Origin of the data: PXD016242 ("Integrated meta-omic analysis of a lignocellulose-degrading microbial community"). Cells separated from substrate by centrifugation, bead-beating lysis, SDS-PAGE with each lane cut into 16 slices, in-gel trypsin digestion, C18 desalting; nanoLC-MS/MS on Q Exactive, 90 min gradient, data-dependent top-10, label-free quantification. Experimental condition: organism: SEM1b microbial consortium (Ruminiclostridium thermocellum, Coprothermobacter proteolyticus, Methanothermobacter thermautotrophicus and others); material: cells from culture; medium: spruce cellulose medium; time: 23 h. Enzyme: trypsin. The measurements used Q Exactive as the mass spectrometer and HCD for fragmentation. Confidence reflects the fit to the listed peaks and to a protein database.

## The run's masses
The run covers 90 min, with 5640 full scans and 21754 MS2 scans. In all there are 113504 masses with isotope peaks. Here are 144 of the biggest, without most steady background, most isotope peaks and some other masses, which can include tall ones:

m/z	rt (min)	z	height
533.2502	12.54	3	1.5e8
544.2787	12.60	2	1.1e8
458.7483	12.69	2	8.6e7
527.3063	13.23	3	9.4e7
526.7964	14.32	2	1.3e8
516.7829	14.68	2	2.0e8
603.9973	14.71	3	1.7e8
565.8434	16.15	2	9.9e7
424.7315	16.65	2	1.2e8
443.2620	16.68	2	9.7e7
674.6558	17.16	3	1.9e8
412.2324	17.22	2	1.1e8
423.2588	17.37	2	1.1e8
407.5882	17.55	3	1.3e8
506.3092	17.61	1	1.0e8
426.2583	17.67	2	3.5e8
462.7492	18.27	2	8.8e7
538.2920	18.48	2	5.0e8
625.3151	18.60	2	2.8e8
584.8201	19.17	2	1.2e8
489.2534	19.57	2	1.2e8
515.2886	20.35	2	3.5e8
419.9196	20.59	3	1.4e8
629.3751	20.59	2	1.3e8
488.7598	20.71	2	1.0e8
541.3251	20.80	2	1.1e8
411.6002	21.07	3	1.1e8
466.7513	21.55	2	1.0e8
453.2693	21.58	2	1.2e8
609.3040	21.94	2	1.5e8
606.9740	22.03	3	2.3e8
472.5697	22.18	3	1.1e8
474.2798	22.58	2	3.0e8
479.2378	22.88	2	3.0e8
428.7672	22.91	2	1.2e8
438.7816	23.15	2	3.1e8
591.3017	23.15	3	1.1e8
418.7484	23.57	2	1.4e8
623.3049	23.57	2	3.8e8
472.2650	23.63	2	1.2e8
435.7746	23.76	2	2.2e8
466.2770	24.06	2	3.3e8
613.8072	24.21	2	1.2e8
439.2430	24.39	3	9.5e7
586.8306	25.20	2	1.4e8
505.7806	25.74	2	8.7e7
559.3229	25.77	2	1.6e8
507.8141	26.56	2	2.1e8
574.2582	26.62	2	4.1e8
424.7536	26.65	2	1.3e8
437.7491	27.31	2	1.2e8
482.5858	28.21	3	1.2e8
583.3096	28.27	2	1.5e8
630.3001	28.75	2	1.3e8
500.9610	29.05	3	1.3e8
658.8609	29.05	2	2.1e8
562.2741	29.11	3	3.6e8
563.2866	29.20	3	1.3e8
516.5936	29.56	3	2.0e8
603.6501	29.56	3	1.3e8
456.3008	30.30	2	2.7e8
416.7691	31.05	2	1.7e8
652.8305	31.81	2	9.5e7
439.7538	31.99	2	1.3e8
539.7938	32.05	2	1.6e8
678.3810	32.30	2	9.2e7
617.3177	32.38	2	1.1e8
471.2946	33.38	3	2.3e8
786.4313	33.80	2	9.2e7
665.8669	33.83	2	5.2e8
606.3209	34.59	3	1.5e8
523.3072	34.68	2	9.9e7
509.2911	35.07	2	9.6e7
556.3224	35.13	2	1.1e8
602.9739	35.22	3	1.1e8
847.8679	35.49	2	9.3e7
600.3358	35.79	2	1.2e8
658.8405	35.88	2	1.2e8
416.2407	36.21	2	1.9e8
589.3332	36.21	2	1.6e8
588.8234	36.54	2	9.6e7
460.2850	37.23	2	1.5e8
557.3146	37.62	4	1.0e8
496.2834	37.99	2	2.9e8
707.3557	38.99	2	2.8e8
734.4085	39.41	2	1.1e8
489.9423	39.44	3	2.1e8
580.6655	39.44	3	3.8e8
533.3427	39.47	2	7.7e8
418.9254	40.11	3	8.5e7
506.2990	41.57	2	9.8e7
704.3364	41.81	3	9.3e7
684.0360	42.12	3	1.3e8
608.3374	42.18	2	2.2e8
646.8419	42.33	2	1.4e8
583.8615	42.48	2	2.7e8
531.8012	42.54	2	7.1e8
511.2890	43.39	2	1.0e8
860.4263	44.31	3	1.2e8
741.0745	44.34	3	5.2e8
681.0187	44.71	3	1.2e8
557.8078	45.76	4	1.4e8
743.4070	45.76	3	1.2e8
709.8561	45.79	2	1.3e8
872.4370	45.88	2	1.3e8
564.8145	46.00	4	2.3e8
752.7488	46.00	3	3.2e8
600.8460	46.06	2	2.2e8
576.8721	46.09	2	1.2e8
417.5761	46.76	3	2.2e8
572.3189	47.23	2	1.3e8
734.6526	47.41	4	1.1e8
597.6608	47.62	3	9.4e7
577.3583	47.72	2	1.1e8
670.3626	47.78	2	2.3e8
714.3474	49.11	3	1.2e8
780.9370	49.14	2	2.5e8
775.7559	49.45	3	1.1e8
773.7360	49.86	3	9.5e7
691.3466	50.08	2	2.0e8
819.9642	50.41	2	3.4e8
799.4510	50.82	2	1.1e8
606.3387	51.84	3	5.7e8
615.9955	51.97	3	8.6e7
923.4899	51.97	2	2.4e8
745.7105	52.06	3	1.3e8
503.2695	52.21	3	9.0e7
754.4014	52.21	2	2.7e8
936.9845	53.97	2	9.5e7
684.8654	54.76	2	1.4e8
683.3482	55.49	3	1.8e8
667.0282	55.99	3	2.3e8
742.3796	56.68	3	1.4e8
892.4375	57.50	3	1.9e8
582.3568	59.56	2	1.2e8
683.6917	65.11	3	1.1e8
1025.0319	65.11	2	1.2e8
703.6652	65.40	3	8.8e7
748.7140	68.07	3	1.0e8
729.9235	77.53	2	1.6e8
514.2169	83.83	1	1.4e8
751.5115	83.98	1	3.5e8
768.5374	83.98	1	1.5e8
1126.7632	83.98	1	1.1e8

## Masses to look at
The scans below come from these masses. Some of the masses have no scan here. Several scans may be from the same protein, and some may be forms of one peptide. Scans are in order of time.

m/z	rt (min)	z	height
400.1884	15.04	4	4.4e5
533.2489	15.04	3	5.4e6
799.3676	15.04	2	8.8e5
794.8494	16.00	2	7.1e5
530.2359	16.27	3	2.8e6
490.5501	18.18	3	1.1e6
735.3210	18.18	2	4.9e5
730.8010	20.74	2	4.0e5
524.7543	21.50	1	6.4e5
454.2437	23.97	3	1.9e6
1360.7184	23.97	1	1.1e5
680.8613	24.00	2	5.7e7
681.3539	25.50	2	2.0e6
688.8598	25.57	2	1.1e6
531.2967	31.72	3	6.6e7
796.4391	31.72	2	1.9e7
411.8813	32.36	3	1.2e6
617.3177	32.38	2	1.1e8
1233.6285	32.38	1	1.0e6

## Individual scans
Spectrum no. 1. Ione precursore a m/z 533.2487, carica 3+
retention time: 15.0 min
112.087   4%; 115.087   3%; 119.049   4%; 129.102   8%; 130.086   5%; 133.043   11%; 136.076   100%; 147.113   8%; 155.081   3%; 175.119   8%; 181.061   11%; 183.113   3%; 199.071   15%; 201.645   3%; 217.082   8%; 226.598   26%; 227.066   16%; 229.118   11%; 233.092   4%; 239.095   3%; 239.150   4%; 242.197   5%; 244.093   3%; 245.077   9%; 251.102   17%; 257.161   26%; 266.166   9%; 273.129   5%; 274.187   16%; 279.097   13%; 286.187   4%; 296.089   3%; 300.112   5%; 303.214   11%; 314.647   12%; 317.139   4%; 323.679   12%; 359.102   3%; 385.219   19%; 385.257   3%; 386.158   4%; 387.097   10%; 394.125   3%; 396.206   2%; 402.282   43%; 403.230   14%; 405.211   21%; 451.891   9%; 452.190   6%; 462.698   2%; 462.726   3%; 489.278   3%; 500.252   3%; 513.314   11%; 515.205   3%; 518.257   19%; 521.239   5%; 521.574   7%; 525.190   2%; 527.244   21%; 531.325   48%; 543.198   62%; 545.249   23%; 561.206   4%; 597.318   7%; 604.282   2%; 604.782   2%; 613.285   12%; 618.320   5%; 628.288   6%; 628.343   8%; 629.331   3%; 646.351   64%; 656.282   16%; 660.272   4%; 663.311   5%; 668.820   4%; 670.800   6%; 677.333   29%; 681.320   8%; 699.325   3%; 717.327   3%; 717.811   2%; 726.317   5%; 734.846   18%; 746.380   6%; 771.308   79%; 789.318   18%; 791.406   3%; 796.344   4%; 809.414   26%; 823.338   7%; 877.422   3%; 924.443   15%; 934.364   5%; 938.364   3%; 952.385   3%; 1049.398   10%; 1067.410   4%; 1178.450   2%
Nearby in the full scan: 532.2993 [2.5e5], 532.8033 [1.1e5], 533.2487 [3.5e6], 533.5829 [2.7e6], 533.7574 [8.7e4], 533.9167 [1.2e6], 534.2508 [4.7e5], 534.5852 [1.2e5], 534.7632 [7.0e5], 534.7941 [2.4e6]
Top candidate: EDC[Carbamidomethyl]RIDYDEVRK
Confidence: high, 99%
Matched peaks:
ion	m/z
y1	147.113
y2	303.214
y3	402.282
y3++	201.645
y4	531.325
y4++	266.166
y5	646.351
y5++	323.679
y6	809.414
y6++	405.211
y7	924.443
y7++	462.726
y9++	597.318
y10++	677.333
y10+++	451.891
y11++	734.846
b2	245.077
b4	561.206
b6	789.318
b7	952.385
b8	1067.410
b11++	726.317
y1-H2O	129.102
y1-NH3	130.086
y2-NH3	286.187
y3-NH3	385.257
y4-H2O	513.314
y4-H2O++	257.161
y5-H2O	628.343
y5-NH3	629.331
y6-H2O	791.406
y6-H2O++	396.206
y10-NH3++	668.820
b2-H2O	227.066
b3-H2O	387.097
b4-H2O	543.198
b5-H2O	656.282
b6-H2O	771.308
b6-H2O++	386.158
b7-H2O	934.364
b8-H2O	1049.398
b9-H2O	1178.450
a2	217.082
prec-H2O+++	527.244
int ID	229.118
int DY-CO	251.102
int DY	279.097
int C[Carbamidomethyl]R	317.139
int RID	385.219
int DYD	394.125
int DC[Carbamidomethyl]RI	545.249
imm. R-NH3	112.087
imm. C(cam)	133.043
imm. Y	136.076

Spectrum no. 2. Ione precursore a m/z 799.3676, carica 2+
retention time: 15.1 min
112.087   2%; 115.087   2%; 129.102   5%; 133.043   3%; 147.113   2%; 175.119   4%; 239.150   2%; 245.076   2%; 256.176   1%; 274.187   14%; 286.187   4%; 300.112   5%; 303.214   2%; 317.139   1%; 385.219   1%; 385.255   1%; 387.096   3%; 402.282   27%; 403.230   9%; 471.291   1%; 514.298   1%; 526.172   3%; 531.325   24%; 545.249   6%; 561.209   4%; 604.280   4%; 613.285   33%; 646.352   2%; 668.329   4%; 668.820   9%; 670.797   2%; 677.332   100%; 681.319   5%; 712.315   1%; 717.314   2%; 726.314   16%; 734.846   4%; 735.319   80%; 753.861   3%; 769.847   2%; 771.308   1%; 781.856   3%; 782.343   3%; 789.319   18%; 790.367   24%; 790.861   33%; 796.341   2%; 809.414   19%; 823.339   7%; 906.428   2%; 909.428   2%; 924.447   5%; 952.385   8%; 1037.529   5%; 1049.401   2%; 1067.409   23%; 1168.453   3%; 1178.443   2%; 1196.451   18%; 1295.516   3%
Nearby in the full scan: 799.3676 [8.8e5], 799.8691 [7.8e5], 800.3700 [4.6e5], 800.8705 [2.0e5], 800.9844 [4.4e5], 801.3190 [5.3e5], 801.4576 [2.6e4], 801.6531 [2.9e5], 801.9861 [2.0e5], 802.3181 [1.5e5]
Same neutral mass as scan 1, at another charge and at about the same time. The peaks in common include that scan's y2, y3, y4, y5, y6, y7, y10++ and y11++.
Top candidate: EDC[Carbamidomethyl]RIDYDEVRK
Confidence: high, 99%
Matched peaks:
ion	m/z
y1	147.113
y2	303.214
y3	402.282
y4	531.325
y5	646.352
y6	809.414
y7	924.447
y8	1037.529
y10++	677.332
y11++	734.846
b2	245.076
b4	561.209
b6	789.319
b7	952.385
b8	1067.409
b9	1196.451
b10	1295.516
b11++	726.314
y1-H2O	129.102
y2-NH3	286.187
y3-NH3	385.255
y4-NH3	514.298
y7-H2O	906.428
y10-H2O++	668.329
y10-NH3++	668.820
b3-H2O	387.096
b6-H2O	771.308
b8-H2O	1049.401
b9-H2O	1178.443
b11-H2O++	717.314
a9	1168.453
prec-H2O++	790.367
prec-NH3++	790.861
int VR	256.176
int C[Carbamidomethyl]R	317.139
int RID	385.219
int DC[Carbamidomethyl]RI	545.249
imm. R-NH3	112.087
imm. C(cam)	133.043

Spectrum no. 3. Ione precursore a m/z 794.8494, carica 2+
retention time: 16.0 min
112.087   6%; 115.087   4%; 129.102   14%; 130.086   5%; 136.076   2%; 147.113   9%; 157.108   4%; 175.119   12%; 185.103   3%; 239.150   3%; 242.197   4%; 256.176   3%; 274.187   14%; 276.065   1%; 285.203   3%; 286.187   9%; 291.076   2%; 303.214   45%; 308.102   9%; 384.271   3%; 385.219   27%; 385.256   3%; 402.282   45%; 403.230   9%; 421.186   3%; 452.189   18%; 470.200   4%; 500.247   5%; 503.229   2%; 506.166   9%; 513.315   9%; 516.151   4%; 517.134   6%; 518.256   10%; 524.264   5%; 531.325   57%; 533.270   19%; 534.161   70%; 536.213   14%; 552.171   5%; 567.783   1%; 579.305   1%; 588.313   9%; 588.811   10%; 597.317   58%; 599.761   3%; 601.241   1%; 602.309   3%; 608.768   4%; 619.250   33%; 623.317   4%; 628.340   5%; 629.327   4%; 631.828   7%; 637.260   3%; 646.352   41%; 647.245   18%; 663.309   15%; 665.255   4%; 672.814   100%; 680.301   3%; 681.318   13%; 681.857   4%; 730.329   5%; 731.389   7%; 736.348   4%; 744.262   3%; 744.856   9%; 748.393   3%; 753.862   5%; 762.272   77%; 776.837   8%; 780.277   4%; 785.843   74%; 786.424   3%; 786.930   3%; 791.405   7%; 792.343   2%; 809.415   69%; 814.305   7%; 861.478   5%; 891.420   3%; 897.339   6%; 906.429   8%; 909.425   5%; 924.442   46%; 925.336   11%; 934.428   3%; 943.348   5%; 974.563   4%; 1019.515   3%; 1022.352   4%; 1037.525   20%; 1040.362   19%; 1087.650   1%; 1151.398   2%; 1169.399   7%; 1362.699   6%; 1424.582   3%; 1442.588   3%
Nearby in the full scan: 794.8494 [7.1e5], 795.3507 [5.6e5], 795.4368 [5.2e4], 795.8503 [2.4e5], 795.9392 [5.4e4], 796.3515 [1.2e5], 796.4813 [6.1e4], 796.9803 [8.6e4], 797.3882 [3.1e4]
Against scan 2, this peptide measures about 9.04 Da lighter. Shared peaks include scan 2's y1, y2, y3, y4, y5, y6, y7 and y8. Moved by the same mass, divided by the ion's charge: that scan's b4 to 552.171, b6 to 780.277, b7 to 943.348, y10++ to 672.814, y11++ to 730.329.
Top candidate: EDC[Trioxidation]RIDYDEVRK
Confidence: fairly high, 90%
Matched peaks:
ion	m/z
y1	147.113
y2	303.214
y3	402.282
y4	531.325
y5	646.352
y6	809.415
y7	924.442
y8	1037.525
y9++	597.317
y10++	672.814
y11++	730.329
b4	552.171
b5	665.255
b6	780.277
b7	943.348
b11	1442.588
y1-H2O	129.102
y1-NH3	130.086
y2-H2O	285.203
y2-NH3	286.187
y3-H2O	384.271
y3-NH3	385.256
y4-H2O	513.315
y5-H2O	628.340
y5-NH3	629.327
y6-H2O	791.405
y7-H2O	906.429
y8-H2O	1019.515
y9-H2O++	588.313
b4-H2O	534.161
b5-H2O	647.245
b6-H2O	762.272
b7-H2O	925.336
b8-H2O	1040.362
b9-H2O	1169.399
b11-H2O	1424.582
a5	637.260
prec-H2O++	785.843
int VR	256.176
int C[Trioxidation]R	308.102
int RID	385.219
int C[Trioxidation]RI	421.186
int DEVR	500.247
int DC[Trioxidation]RI	536.213
imm. R-NH3	112.087
imm. Y	136.076
y9-H2O++ iso1	588.811

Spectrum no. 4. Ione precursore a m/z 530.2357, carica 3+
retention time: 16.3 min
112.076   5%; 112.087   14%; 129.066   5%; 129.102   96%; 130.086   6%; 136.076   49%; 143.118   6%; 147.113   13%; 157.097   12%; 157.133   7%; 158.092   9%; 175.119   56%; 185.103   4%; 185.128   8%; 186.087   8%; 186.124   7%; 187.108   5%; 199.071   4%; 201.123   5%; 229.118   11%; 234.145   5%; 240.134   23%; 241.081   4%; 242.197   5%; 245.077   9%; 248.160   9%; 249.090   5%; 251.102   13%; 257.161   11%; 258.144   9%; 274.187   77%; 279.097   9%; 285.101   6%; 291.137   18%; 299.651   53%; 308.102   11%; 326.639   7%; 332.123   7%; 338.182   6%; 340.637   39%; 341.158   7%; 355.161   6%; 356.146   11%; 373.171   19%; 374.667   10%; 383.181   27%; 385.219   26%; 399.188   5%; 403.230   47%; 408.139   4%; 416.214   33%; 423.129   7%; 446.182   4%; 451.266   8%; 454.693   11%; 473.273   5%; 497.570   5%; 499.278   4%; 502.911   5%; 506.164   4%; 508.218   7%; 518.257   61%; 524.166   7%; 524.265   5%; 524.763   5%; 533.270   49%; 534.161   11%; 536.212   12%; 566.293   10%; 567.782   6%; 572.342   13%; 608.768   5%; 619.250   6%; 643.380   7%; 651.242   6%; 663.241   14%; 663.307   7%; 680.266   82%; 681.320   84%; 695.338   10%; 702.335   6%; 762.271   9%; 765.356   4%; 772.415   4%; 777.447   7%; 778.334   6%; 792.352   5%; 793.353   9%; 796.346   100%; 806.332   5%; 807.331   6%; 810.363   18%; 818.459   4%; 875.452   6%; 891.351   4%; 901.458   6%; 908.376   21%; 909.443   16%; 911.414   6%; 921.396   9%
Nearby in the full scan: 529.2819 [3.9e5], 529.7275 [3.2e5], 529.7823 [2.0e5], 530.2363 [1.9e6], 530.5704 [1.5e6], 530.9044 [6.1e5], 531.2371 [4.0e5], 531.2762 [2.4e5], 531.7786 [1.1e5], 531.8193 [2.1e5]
Top candidate: KEDC[Trioxidation]RIDYDEVR
Confidence: fairly high, 90%
Matched peaks:
ion	m/z
y1	175.119
y2	274.187
y3	403.230
y4	518.257
y5	681.320
y6	796.346
y8++	533.270
y9++	608.768
b2	258.144
b3	373.171
b4	524.166
b5	680.266
b5++	340.637
b6	793.353
b7	908.376
b7++	454.693
y1-NH3	158.092
y2-NH3	257.161
y3-H2O	385.219
y5-H2O	663.307
y6-H2O	778.334
y8-H2O++	524.265
b2-H2O	240.134
b3-H2O	355.161
b3-NH3	356.146
b5-NH3	663.241
b5-NH3++	332.123
b7-NH3	891.351
b7-NH3++	446.182
a6	765.356
int ID-CO	201.123
int ID	229.118
int ED	245.077
int DY-CO	251.102
int DY	279.097
int C[Trioxidation]R	308.102
int YDE	408.139
int DC[Trioxidation]R	423.129
int DC[Trioxidation]RI	536.212
imm. R-NH3	112.087
imm. Y	136.076
y8-H2O++ iso1	524.763

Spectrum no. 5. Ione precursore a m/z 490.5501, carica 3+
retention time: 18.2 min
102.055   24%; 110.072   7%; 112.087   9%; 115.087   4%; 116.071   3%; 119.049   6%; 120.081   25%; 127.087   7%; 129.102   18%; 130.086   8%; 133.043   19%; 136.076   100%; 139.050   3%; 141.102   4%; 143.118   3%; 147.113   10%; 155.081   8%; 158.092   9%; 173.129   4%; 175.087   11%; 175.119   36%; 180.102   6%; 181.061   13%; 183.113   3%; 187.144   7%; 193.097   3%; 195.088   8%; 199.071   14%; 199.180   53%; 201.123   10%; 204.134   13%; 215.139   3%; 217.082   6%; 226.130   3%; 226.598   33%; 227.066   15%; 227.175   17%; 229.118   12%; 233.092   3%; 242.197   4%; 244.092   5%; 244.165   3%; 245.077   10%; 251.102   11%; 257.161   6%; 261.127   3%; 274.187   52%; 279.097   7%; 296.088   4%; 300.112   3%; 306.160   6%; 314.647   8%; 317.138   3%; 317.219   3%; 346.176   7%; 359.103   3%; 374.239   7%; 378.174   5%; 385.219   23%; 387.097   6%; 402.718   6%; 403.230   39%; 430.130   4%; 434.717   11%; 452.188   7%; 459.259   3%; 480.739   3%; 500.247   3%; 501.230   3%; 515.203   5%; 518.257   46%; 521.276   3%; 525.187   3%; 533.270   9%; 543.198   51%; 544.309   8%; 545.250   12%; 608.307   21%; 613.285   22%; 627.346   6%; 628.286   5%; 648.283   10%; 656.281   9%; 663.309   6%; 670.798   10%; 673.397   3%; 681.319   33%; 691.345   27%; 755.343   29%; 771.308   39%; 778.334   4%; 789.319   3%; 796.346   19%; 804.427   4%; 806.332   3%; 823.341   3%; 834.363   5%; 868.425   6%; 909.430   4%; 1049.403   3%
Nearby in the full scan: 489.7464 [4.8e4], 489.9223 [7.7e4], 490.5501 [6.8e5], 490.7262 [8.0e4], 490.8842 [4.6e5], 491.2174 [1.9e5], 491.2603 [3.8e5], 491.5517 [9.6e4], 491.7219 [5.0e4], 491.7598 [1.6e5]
Compared with scan 2, the neutral mass is about 128.09 Da lighter. The peaks in common include that scan's b2 and b6. Moved by the same mass: that scan's y2 to 175.119 (y1 here), y3 to 274.187 (y2 here), y4 to 403.230 (y3 here), y5 to 518.257 (y4 here), y6 to 681.319 (y5 here).
Top candidate: EDC[Carbamidomethyl]RIDYDEVR
Confidence: high, 99%
Matched peaks:
ion	m/z
y1	175.119
y2	274.187
y3	403.230
y4	518.257
y5	681.319
y6	796.346
y7	909.430
y8++	533.270
y9++	613.285
y10++	670.798
b2	245.077
b6	789.319
y1-NH3	158.092
y2-NH3	257.161
y3-H2O	385.219
y4-H2O	500.247
y4-NH3	501.230
y5-H2O	663.309
y6-H2O	778.334
b2-H2O	227.066
b3-H2O	387.097
b4-H2O	543.198
b5-H2O	656.281
b6-H2O	771.308
b8-H2O	1049.403
a1	102.055
a2	217.082
int ID-CO	201.123
int ID	229.118
int DY-CO	251.102
int DY	279.097
int C[Carbamidomethyl]R	317.138
int DC[Carbamidomethyl]RI	545.250
imm. R-NH3	112.087
imm. C(cam)	133.043
imm. Y	136.076

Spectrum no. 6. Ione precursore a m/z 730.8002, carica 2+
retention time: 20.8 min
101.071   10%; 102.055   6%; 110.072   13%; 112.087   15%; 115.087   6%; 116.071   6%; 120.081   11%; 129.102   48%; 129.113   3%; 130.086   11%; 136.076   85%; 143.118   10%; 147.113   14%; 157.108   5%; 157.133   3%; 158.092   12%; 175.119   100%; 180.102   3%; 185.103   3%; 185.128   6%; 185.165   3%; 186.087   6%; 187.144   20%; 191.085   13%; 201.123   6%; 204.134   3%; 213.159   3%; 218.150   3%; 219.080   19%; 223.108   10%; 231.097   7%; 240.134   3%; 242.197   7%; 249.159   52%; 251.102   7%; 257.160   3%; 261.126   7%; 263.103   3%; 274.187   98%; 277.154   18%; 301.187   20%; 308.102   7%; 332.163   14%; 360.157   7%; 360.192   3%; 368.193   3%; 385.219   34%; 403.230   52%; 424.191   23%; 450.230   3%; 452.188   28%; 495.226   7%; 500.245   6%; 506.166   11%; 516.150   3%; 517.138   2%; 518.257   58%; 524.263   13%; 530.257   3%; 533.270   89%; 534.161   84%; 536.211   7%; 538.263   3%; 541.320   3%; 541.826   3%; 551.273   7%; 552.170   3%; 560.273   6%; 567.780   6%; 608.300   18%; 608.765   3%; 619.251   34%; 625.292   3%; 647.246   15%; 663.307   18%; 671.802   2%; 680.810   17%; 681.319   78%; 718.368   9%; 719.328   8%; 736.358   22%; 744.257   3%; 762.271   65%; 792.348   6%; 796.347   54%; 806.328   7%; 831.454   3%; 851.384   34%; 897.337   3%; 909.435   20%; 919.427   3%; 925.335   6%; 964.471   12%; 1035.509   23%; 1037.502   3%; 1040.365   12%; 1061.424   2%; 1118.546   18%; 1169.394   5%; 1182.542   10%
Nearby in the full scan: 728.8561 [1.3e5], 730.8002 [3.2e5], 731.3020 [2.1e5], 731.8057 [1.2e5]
Relative to scan 5, the neutral mass is about 9.04 Da lighter. Shared peaks include scan 5's y1, y2, y3, y4, y5, y6, y7 and y8++. Moved by the same mass, divided by the ion's charge: that scan's y9++ to 608.765.
Top candidate: EDC[Trioxidation]RIDYDEVR
Confidence: fairly high, 90%
Matched peaks:
ion	m/z
y1	175.119
y2	274.187
y3	403.230
y4	518.257
y5	681.319
y6	796.347
y7	909.435
y8++	533.270
y9++	608.765
b4	552.170
y1-H2O	157.108
y1-NH3	158.092
y2-NH3	257.160
y3-H2O	385.219
y4-H2O	500.245
y5-H2O	663.307
y8-H2O++	524.263
b4-H2O	534.161
b5-H2O	647.246
b6-H2O	762.271
b7-H2O	925.335
b8-H2O	1040.365
b9-H2O	1169.394
a1	102.055
int C[Trioxidation]R	308.102
int DC[Trioxidation]RI	536.211
imm. R-NH3	112.087
imm. R	129.113
imm. Y	136.076

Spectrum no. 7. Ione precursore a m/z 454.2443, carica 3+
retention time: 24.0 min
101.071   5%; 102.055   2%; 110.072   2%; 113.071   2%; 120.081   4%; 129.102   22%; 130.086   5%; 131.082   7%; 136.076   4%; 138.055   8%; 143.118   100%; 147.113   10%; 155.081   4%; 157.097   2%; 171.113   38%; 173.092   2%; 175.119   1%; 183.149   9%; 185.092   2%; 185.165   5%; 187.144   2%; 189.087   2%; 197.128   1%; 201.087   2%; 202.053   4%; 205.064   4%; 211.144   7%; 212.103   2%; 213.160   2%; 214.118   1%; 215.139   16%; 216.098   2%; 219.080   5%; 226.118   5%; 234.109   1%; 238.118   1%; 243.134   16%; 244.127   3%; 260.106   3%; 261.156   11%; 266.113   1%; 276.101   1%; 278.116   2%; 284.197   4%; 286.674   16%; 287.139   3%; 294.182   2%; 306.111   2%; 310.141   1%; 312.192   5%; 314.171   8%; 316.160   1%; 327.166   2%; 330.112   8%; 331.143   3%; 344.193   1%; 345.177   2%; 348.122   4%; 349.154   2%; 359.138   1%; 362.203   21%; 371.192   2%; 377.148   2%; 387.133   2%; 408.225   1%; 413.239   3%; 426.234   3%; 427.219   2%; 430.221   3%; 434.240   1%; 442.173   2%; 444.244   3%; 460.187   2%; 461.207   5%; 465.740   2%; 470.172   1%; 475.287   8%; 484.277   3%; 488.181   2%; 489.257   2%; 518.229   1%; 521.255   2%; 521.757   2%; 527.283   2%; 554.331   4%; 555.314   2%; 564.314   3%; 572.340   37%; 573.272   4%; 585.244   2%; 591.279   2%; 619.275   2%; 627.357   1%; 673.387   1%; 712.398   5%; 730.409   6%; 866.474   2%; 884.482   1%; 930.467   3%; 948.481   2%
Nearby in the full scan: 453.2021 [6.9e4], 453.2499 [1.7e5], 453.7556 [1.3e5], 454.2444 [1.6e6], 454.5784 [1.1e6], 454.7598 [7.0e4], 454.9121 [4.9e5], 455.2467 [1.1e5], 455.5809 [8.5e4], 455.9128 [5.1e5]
Top candidate: AVIEAM[Oxidation]GTPLTNK
Confidence: high, 99%
Matched peaks:
ion	m/z
y1	147.113
y2	261.156
y2++	131.082
y3	362.203
y4	475.287
y5	572.340
y5++	286.674
y6	673.387
y7	730.409
y9	948.481
b2	171.113
b3	284.197
b4	413.239
b5	484.277
y1-H2O	129.102
y1-NH3	130.086
y2-NH3	244.127
y3-H2O	344.193
y3-NH3	345.177
y3-NH3++	173.092
y5-H2O	554.331
y5-NH3	555.314
y7-H2O	712.398
y8-H2O++	430.221
y9-CH4SO	884.482
y9-H2O	930.467
y9-H2O++	465.740
a2	143.118
int PL-CO	183.149
int VI-CO	185.165
int LT-CO	187.144
int LT-H2O	197.128
int EA	201.087
int M[Oxidation]G	205.064
int PL	211.144
int VI	213.160
int LT	215.139
int TN	216.098
int AM[Oxidation]	219.080
int IE	243.134
int AM[Oxidation]G	276.101
int TPL-H2O	294.182
int M[Oxidation]GT	306.111
int TPL	312.192
int IEA	314.171
int EAM[Oxidation]-H2O	330.112
int EAM[Oxidation]	348.122
int AM[Oxidation]GT	377.148
int PLTN	426.234
int IEAM[Oxidation]	461.207
imm. E	102.055

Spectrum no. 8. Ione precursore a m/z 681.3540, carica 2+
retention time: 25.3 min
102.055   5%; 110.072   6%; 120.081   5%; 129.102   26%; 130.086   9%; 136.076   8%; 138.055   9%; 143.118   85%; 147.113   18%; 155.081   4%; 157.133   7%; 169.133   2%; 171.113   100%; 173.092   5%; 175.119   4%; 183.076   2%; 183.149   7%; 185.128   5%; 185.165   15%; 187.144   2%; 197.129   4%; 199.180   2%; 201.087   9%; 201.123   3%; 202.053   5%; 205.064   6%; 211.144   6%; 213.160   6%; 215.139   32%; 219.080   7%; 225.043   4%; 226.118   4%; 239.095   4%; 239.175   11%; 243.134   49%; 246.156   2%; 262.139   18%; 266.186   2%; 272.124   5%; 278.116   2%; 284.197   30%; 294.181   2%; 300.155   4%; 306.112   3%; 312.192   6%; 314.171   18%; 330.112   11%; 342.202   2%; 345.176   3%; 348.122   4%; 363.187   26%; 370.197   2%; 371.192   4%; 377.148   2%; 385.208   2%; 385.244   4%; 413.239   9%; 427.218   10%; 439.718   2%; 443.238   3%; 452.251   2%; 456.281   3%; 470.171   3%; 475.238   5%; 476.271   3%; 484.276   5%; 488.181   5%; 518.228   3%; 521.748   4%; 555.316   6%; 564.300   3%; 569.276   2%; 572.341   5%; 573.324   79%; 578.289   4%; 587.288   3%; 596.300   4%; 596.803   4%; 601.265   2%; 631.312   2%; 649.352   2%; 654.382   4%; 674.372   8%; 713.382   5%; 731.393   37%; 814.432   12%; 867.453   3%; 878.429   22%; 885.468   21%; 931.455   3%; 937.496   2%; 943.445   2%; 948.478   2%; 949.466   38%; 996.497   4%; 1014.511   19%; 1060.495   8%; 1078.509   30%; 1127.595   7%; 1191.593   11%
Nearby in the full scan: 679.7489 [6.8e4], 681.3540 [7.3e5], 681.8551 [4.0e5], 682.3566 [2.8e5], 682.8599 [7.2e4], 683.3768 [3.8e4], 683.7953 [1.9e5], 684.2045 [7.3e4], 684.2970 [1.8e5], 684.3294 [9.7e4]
Against scan 7, this peptide measures about 0.98 Da heavier. Shared peaks include that scan's b2, b3, b4, b5 and y1. Moved by the same mass: scan 7's y2 to 262.139, y3 to 363.187, y4 to 476.271, y5 to 573.324, y6 to 674.372.
Top candidate: AVIEAM[Oxidation]GTPLTN[Deamidated]K
Confidence: high, 99%
Matched peaks:
ion	m/z
y1	147.113
y2	262.139
y3	363.187
y4	476.271
y5	573.324
y6	674.372
y7	731.393
y8	878.429
y8++	439.718
y9	949.466
y9++	475.238
y10	1078.509
y11	1191.593
y11++	596.300
b2	171.113
b3	284.197
b4	413.239
b5	484.276
b6	631.312
y1-H2O	129.102
y1-NH3	130.086
y3-H2O	345.176
y5-H2O	555.316
y7-H2O	713.382
y8-CH4SO	814.432
y9-CH4SO	885.468
y9-H2O	931.455
y9-CH4SO++	443.238
y10-CH4SO	1014.511
y10-H2O	1060.495
y11-CH4SO	1127.595
y11-CH4SO++	564.300
b3-H2O	266.186
a2	143.118
a4	385.244
a5	456.281
prec-CH4SO++	649.352
int EA-CO	173.092
int EA-H2O	183.076
int PL-CO	183.149
int VI-CO	185.165
int LT-CO	187.144
int LT-H2O	197.129
int EA	201.087
int M[Oxidation]G	205.064
int PL	211.144
int VI	213.160
int LT	215.139
int AM[Oxidation]	219.080
int IE	243.134
int TPL-H2O	294.181
int M[Oxidation]GT	306.112
int TPL	312.192
int IEA	314.171
int EAM[Oxidation]-H2O	330.112
int VIE	342.202
int EAM[Oxidation]	348.122
int AM[Oxidation]GT	377.148
int PLTN[Deamidated]	427.218
imm. E	102.055
y11++ iso1	596.803

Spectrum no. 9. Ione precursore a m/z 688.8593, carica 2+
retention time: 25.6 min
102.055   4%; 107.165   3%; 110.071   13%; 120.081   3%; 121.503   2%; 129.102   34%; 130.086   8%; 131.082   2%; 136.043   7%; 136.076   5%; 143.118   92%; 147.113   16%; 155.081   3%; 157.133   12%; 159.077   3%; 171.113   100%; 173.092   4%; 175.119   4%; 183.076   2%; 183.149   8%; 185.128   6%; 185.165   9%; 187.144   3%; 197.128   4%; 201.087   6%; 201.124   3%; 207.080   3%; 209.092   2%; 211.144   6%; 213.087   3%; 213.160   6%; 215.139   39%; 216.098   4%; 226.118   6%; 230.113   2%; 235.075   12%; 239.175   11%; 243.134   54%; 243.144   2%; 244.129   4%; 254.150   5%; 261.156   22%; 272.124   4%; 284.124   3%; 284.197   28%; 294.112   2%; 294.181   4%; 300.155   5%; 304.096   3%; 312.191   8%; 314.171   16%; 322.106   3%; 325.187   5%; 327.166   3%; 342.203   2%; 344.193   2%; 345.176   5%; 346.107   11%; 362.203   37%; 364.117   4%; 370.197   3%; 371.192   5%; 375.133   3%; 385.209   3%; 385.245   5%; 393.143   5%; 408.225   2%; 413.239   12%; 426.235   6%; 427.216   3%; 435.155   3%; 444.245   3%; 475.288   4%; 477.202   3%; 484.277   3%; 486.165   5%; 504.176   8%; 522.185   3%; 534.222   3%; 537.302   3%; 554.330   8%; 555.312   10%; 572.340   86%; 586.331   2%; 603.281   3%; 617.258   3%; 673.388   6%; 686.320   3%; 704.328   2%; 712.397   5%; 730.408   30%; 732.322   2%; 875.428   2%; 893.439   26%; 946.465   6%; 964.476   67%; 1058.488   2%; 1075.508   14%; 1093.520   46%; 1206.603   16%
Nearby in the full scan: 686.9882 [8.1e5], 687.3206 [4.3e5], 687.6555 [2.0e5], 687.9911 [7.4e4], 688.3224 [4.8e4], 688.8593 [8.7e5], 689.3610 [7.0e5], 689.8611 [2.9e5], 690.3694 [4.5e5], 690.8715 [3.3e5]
Relative to scan 7, this peptide measures about 15.99 Da heavier. Shared peaks include scan 7's b5, y1, y2, y3, y4, y5, y6 and y7. Moved by the same mass: scan 7's y9 to 964.476.
Top candidate: AVIEAM[Dioxidation]GTPLTNK
Confidence: fairly high, 90%
Matched peaks:
ion	m/z
y1	147.113
y2	261.156
y3	362.203
y4	475.288
y5	572.340
y6	673.388
y7	730.408
y8	893.439
y9	964.476
y10	1093.520
y11	1206.603
b2	171.113
b3	284.197
b4	413.239
b5	484.277
b7	704.328
y1-H2O	129.102
y1-NH3	130.086
y2-H2O	243.144
y2-NH3	244.129
y3-H2O	344.193
y3-NH3	345.176
y5-H2O	554.330
y5-NH3	555.312
y7-H2O	712.397
y8-H2O	875.428
y9-H2O	946.465
y10-H2O	1075.508
b7-H2O	686.320
a2	143.118
a4	385.245
int GT-CO	131.082
int GT	159.077
int EA-CO	173.092
int EA-H2O	183.076
int PL-CO	183.149
int VI-CO	185.165
int LT-CO	187.144
int LT-H2O	197.128
int EA	201.087
int AM[Dioxidation]-CO	207.080
int PL	211.144
int VI	213.160
int LT	215.139
int TN	216.098
int AM[Dioxidation]	235.075
int IE	243.134
int TPL-H2O	294.181
int M[Dioxidation]GT-H2O	304.096
int TPL	312.191
int IEA	314.171
int M[Dioxidation]GT	322.106
int VIE	342.203
int EAM[Dioxidation]-H2O	346.107
int EAM[Dioxidation]	364.117
int AM[Dioxidation]GT	393.143
int PLTN	426.235
int IEAM[Dioxidation]	477.202
imm. E	102.055

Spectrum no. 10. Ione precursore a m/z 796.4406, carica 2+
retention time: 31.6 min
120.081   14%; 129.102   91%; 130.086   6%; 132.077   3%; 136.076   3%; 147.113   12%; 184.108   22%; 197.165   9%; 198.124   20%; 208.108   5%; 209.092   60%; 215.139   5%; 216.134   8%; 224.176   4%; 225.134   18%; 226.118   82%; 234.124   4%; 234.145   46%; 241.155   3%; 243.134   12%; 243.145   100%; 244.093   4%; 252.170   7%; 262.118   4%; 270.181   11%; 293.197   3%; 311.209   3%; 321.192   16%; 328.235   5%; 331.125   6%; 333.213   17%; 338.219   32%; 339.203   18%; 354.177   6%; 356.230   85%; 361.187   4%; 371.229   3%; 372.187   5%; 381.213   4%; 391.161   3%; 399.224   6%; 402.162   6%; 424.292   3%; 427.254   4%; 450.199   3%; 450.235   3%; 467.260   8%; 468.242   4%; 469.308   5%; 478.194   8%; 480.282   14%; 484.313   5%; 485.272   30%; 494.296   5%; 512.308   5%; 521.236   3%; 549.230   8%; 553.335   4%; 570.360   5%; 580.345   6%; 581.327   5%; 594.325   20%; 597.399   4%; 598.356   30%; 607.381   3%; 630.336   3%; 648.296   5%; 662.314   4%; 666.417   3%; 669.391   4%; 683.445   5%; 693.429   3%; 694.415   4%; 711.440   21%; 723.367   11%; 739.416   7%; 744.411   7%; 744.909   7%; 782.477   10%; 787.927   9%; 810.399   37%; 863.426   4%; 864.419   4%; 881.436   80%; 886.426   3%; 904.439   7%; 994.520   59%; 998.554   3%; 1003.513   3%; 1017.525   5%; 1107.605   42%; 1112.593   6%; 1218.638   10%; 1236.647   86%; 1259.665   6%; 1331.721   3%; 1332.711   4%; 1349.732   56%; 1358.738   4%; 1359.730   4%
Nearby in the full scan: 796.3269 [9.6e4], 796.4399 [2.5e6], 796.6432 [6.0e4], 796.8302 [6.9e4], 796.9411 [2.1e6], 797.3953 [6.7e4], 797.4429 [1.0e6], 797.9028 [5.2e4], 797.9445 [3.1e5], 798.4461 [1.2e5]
Top candidate: NKIELIASENFVSK
Confidence: high, 99%
Matched peaks:
ion	m/z
y1	147.113
y2	234.145
y3	333.213
y4	480.282
y5	594.325
y6	723.367
y7	810.399
y8	881.436
y9	994.520
y10	1107.605
y11	1236.647
y12	1349.732
y13++	739.416
b2	243.145
b3	356.230
b4	485.272
b5	598.356
b6	711.440
b7	782.477
b9	998.554
b10	1112.593
b11	1259.665
b11++	630.336
b12	1358.738
y1-H2O	129.102
y1-NH3	130.086
y2-H2O	216.134
y8-H2O	863.426
y11-H2O	1218.638
y12-H2O	1331.721
y12-NH3	1332.711
b2-H2O	225.134
b2-NH3	226.118
b3-H2O	338.219
b3-NH3	339.203
b4-H2O	467.260
b4-NH3	468.242
b5-H2O	580.345
b5-NH3	581.327
b6-H2O	693.429
b6-NH3	694.415
a3	328.235
a5	570.360
a6	683.445
prec-NH3++	787.927
int IE-CO	215.139
int NF-CO	234.124
int IE	243.134
int EN	244.093
int NF	262.118
int SEN	331.125
int NFV	361.187
int KIE	371.229
int ENF	391.161
int ASEN	402.162
int ELIA	427.254
int SENF	478.194
int KIEL	484.313
imm. F	120.081
b12 iso1	1359.730

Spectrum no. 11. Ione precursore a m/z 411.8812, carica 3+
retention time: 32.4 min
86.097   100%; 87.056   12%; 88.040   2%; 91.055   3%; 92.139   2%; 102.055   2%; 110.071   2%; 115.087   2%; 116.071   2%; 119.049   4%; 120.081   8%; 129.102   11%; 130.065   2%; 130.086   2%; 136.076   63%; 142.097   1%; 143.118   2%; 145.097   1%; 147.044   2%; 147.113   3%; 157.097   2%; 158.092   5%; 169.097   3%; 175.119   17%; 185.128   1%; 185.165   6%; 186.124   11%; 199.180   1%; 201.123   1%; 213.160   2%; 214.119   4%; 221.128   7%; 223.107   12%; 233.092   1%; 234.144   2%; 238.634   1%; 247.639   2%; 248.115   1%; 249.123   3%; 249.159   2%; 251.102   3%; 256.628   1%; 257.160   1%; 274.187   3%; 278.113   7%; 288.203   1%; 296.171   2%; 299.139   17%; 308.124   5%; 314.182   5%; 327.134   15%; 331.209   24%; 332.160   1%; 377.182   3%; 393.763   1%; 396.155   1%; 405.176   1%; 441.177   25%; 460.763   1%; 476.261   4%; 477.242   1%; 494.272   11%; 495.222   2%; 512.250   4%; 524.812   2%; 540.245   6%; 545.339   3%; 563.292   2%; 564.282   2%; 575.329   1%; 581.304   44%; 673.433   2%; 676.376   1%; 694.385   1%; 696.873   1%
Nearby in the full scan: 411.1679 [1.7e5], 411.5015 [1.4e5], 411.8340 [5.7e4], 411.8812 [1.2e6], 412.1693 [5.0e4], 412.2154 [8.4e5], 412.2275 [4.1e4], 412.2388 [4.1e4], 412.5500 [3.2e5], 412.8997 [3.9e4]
Top candidate: YYNVISYGVR
Confidence: high, 99%
Matched peaks:
ion	m/z
y1	175.119
y2	274.187
y3	331.209
y4	494.272
y4++	247.639
y5	581.304
y6	694.385
b2	327.134
b3	441.177
b4	540.245
y1-NH3	158.092
y2-NH3	257.160
y3-NH3	314.182
y4-H2O	476.261
y4-NH3	477.242
y5-H2O	563.292
y5-NH3	564.282
y6-H2O	676.376
a2	299.139
a4	512.250
int GV-CO	129.102
int GV	157.097
int VI-CO	185.165
int NV-CO	186.124
int IS	201.123
int VI	213.160
int NV	214.119
int SY-CO	223.107
int SY-H2O	233.092
int SY	251.102
int YN	278.113
int SYG	308.124
int YNV	377.182
imm. L/I	86.097
imm. N	87.056
imm. Y	136.076

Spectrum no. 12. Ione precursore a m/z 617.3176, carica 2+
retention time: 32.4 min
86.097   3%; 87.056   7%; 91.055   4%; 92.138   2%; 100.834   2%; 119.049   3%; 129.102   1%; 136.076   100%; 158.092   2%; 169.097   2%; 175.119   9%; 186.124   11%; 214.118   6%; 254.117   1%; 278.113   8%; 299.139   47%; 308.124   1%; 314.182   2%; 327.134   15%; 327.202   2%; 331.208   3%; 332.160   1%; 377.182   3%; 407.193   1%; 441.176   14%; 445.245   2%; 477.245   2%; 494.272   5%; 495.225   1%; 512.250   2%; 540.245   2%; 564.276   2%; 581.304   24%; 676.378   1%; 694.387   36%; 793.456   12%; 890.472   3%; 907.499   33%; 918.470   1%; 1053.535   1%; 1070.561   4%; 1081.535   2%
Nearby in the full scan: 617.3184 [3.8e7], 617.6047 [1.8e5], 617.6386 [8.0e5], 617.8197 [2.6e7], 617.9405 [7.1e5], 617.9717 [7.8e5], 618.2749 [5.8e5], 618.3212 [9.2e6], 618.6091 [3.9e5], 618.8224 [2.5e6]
The same neutral mass as scan 11, in a different charge state and at about the same time. Shared peaks include that scan's b2, b3, b4, y1, y3, y4, y5 and y6.
Top candidate: YYNVISYGVR
Confidence: high, 99%
Matched peaks:
ion	m/z
y1	175.119
y3	331.208
y4	494.272
y5	581.304
y6	694.387
y7	793.456
y8	907.499
y9	1070.561
b2	327.134
b3	441.176
b4	540.245
y1-NH3	158.092
y3-NH3	314.182
y4-NH3	477.245
y5-NH3	564.276
y6-H2O	676.378
y8-NH3	890.472
y8-H2O++	445.245
y9-NH3	1053.535
a2	299.139
a4	512.250
int NV-CO	186.124
int NV	214.118
int YN	278.113
int SYG	308.124
int NVI	327.202
int YNV	377.182
int SYGV	407.193
imm. L/I	86.097
imm. N	87.056
imm. Y	136.076

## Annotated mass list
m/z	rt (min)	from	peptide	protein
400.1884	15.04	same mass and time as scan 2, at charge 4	EDC[Carbamidomethyl]RIDYDEVRK	glyA
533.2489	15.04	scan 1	EDC[Carbamidomethyl]RIDYDEVRK	glyA
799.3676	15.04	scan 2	EDC[Carbamidomethyl]RIDYDEVRK	glyA
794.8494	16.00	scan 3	EDC[Trioxidation]RIDYDEVRK	glyA
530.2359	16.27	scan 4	KEDC[Trioxidation]RIDYDEVR	glyA
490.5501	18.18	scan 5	EDC[Carbamidomethyl]RIDYDEVR	glyA
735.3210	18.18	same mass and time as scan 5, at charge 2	EDC[Carbamidomethyl]RIDYDEVR	glyA
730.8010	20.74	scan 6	EDC[Trioxidation]RIDYDEVR	glyA
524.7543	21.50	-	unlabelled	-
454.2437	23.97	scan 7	AVIEAM[Oxidation]GTPLTNK	glyA
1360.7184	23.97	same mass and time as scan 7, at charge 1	AVIEAM[Oxidation]GTPLTNK	glyA
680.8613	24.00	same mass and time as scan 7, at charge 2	AVIEAM[Oxidation]GTPLTNK	glyA
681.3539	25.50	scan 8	AVIEAM[Oxidation]GTPLTN[Deamidated]K	glyA
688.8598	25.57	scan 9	AVIEAM[Dioxidation]GTPLTNK	glyA
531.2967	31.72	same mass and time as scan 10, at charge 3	NKIELIASENFVSK	glyA
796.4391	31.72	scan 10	NKIELIASENFVSK	glyA
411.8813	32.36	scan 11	YYNVISYGVR	glyA
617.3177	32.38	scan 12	YYNVISYGVR	glyA
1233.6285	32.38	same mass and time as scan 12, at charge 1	YYNVISYGVR	glyA

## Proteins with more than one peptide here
- Scans 1, 2, 3, 4, 5, 6, 7, 8, 9, 10, 11 and 12: 6 peptides of Serine hydroxymethyltransferase (glyA, A3DEB1, Acetivibrio thermocellus). These scans cover residues 27-53 and 138-160 of its 412 residues.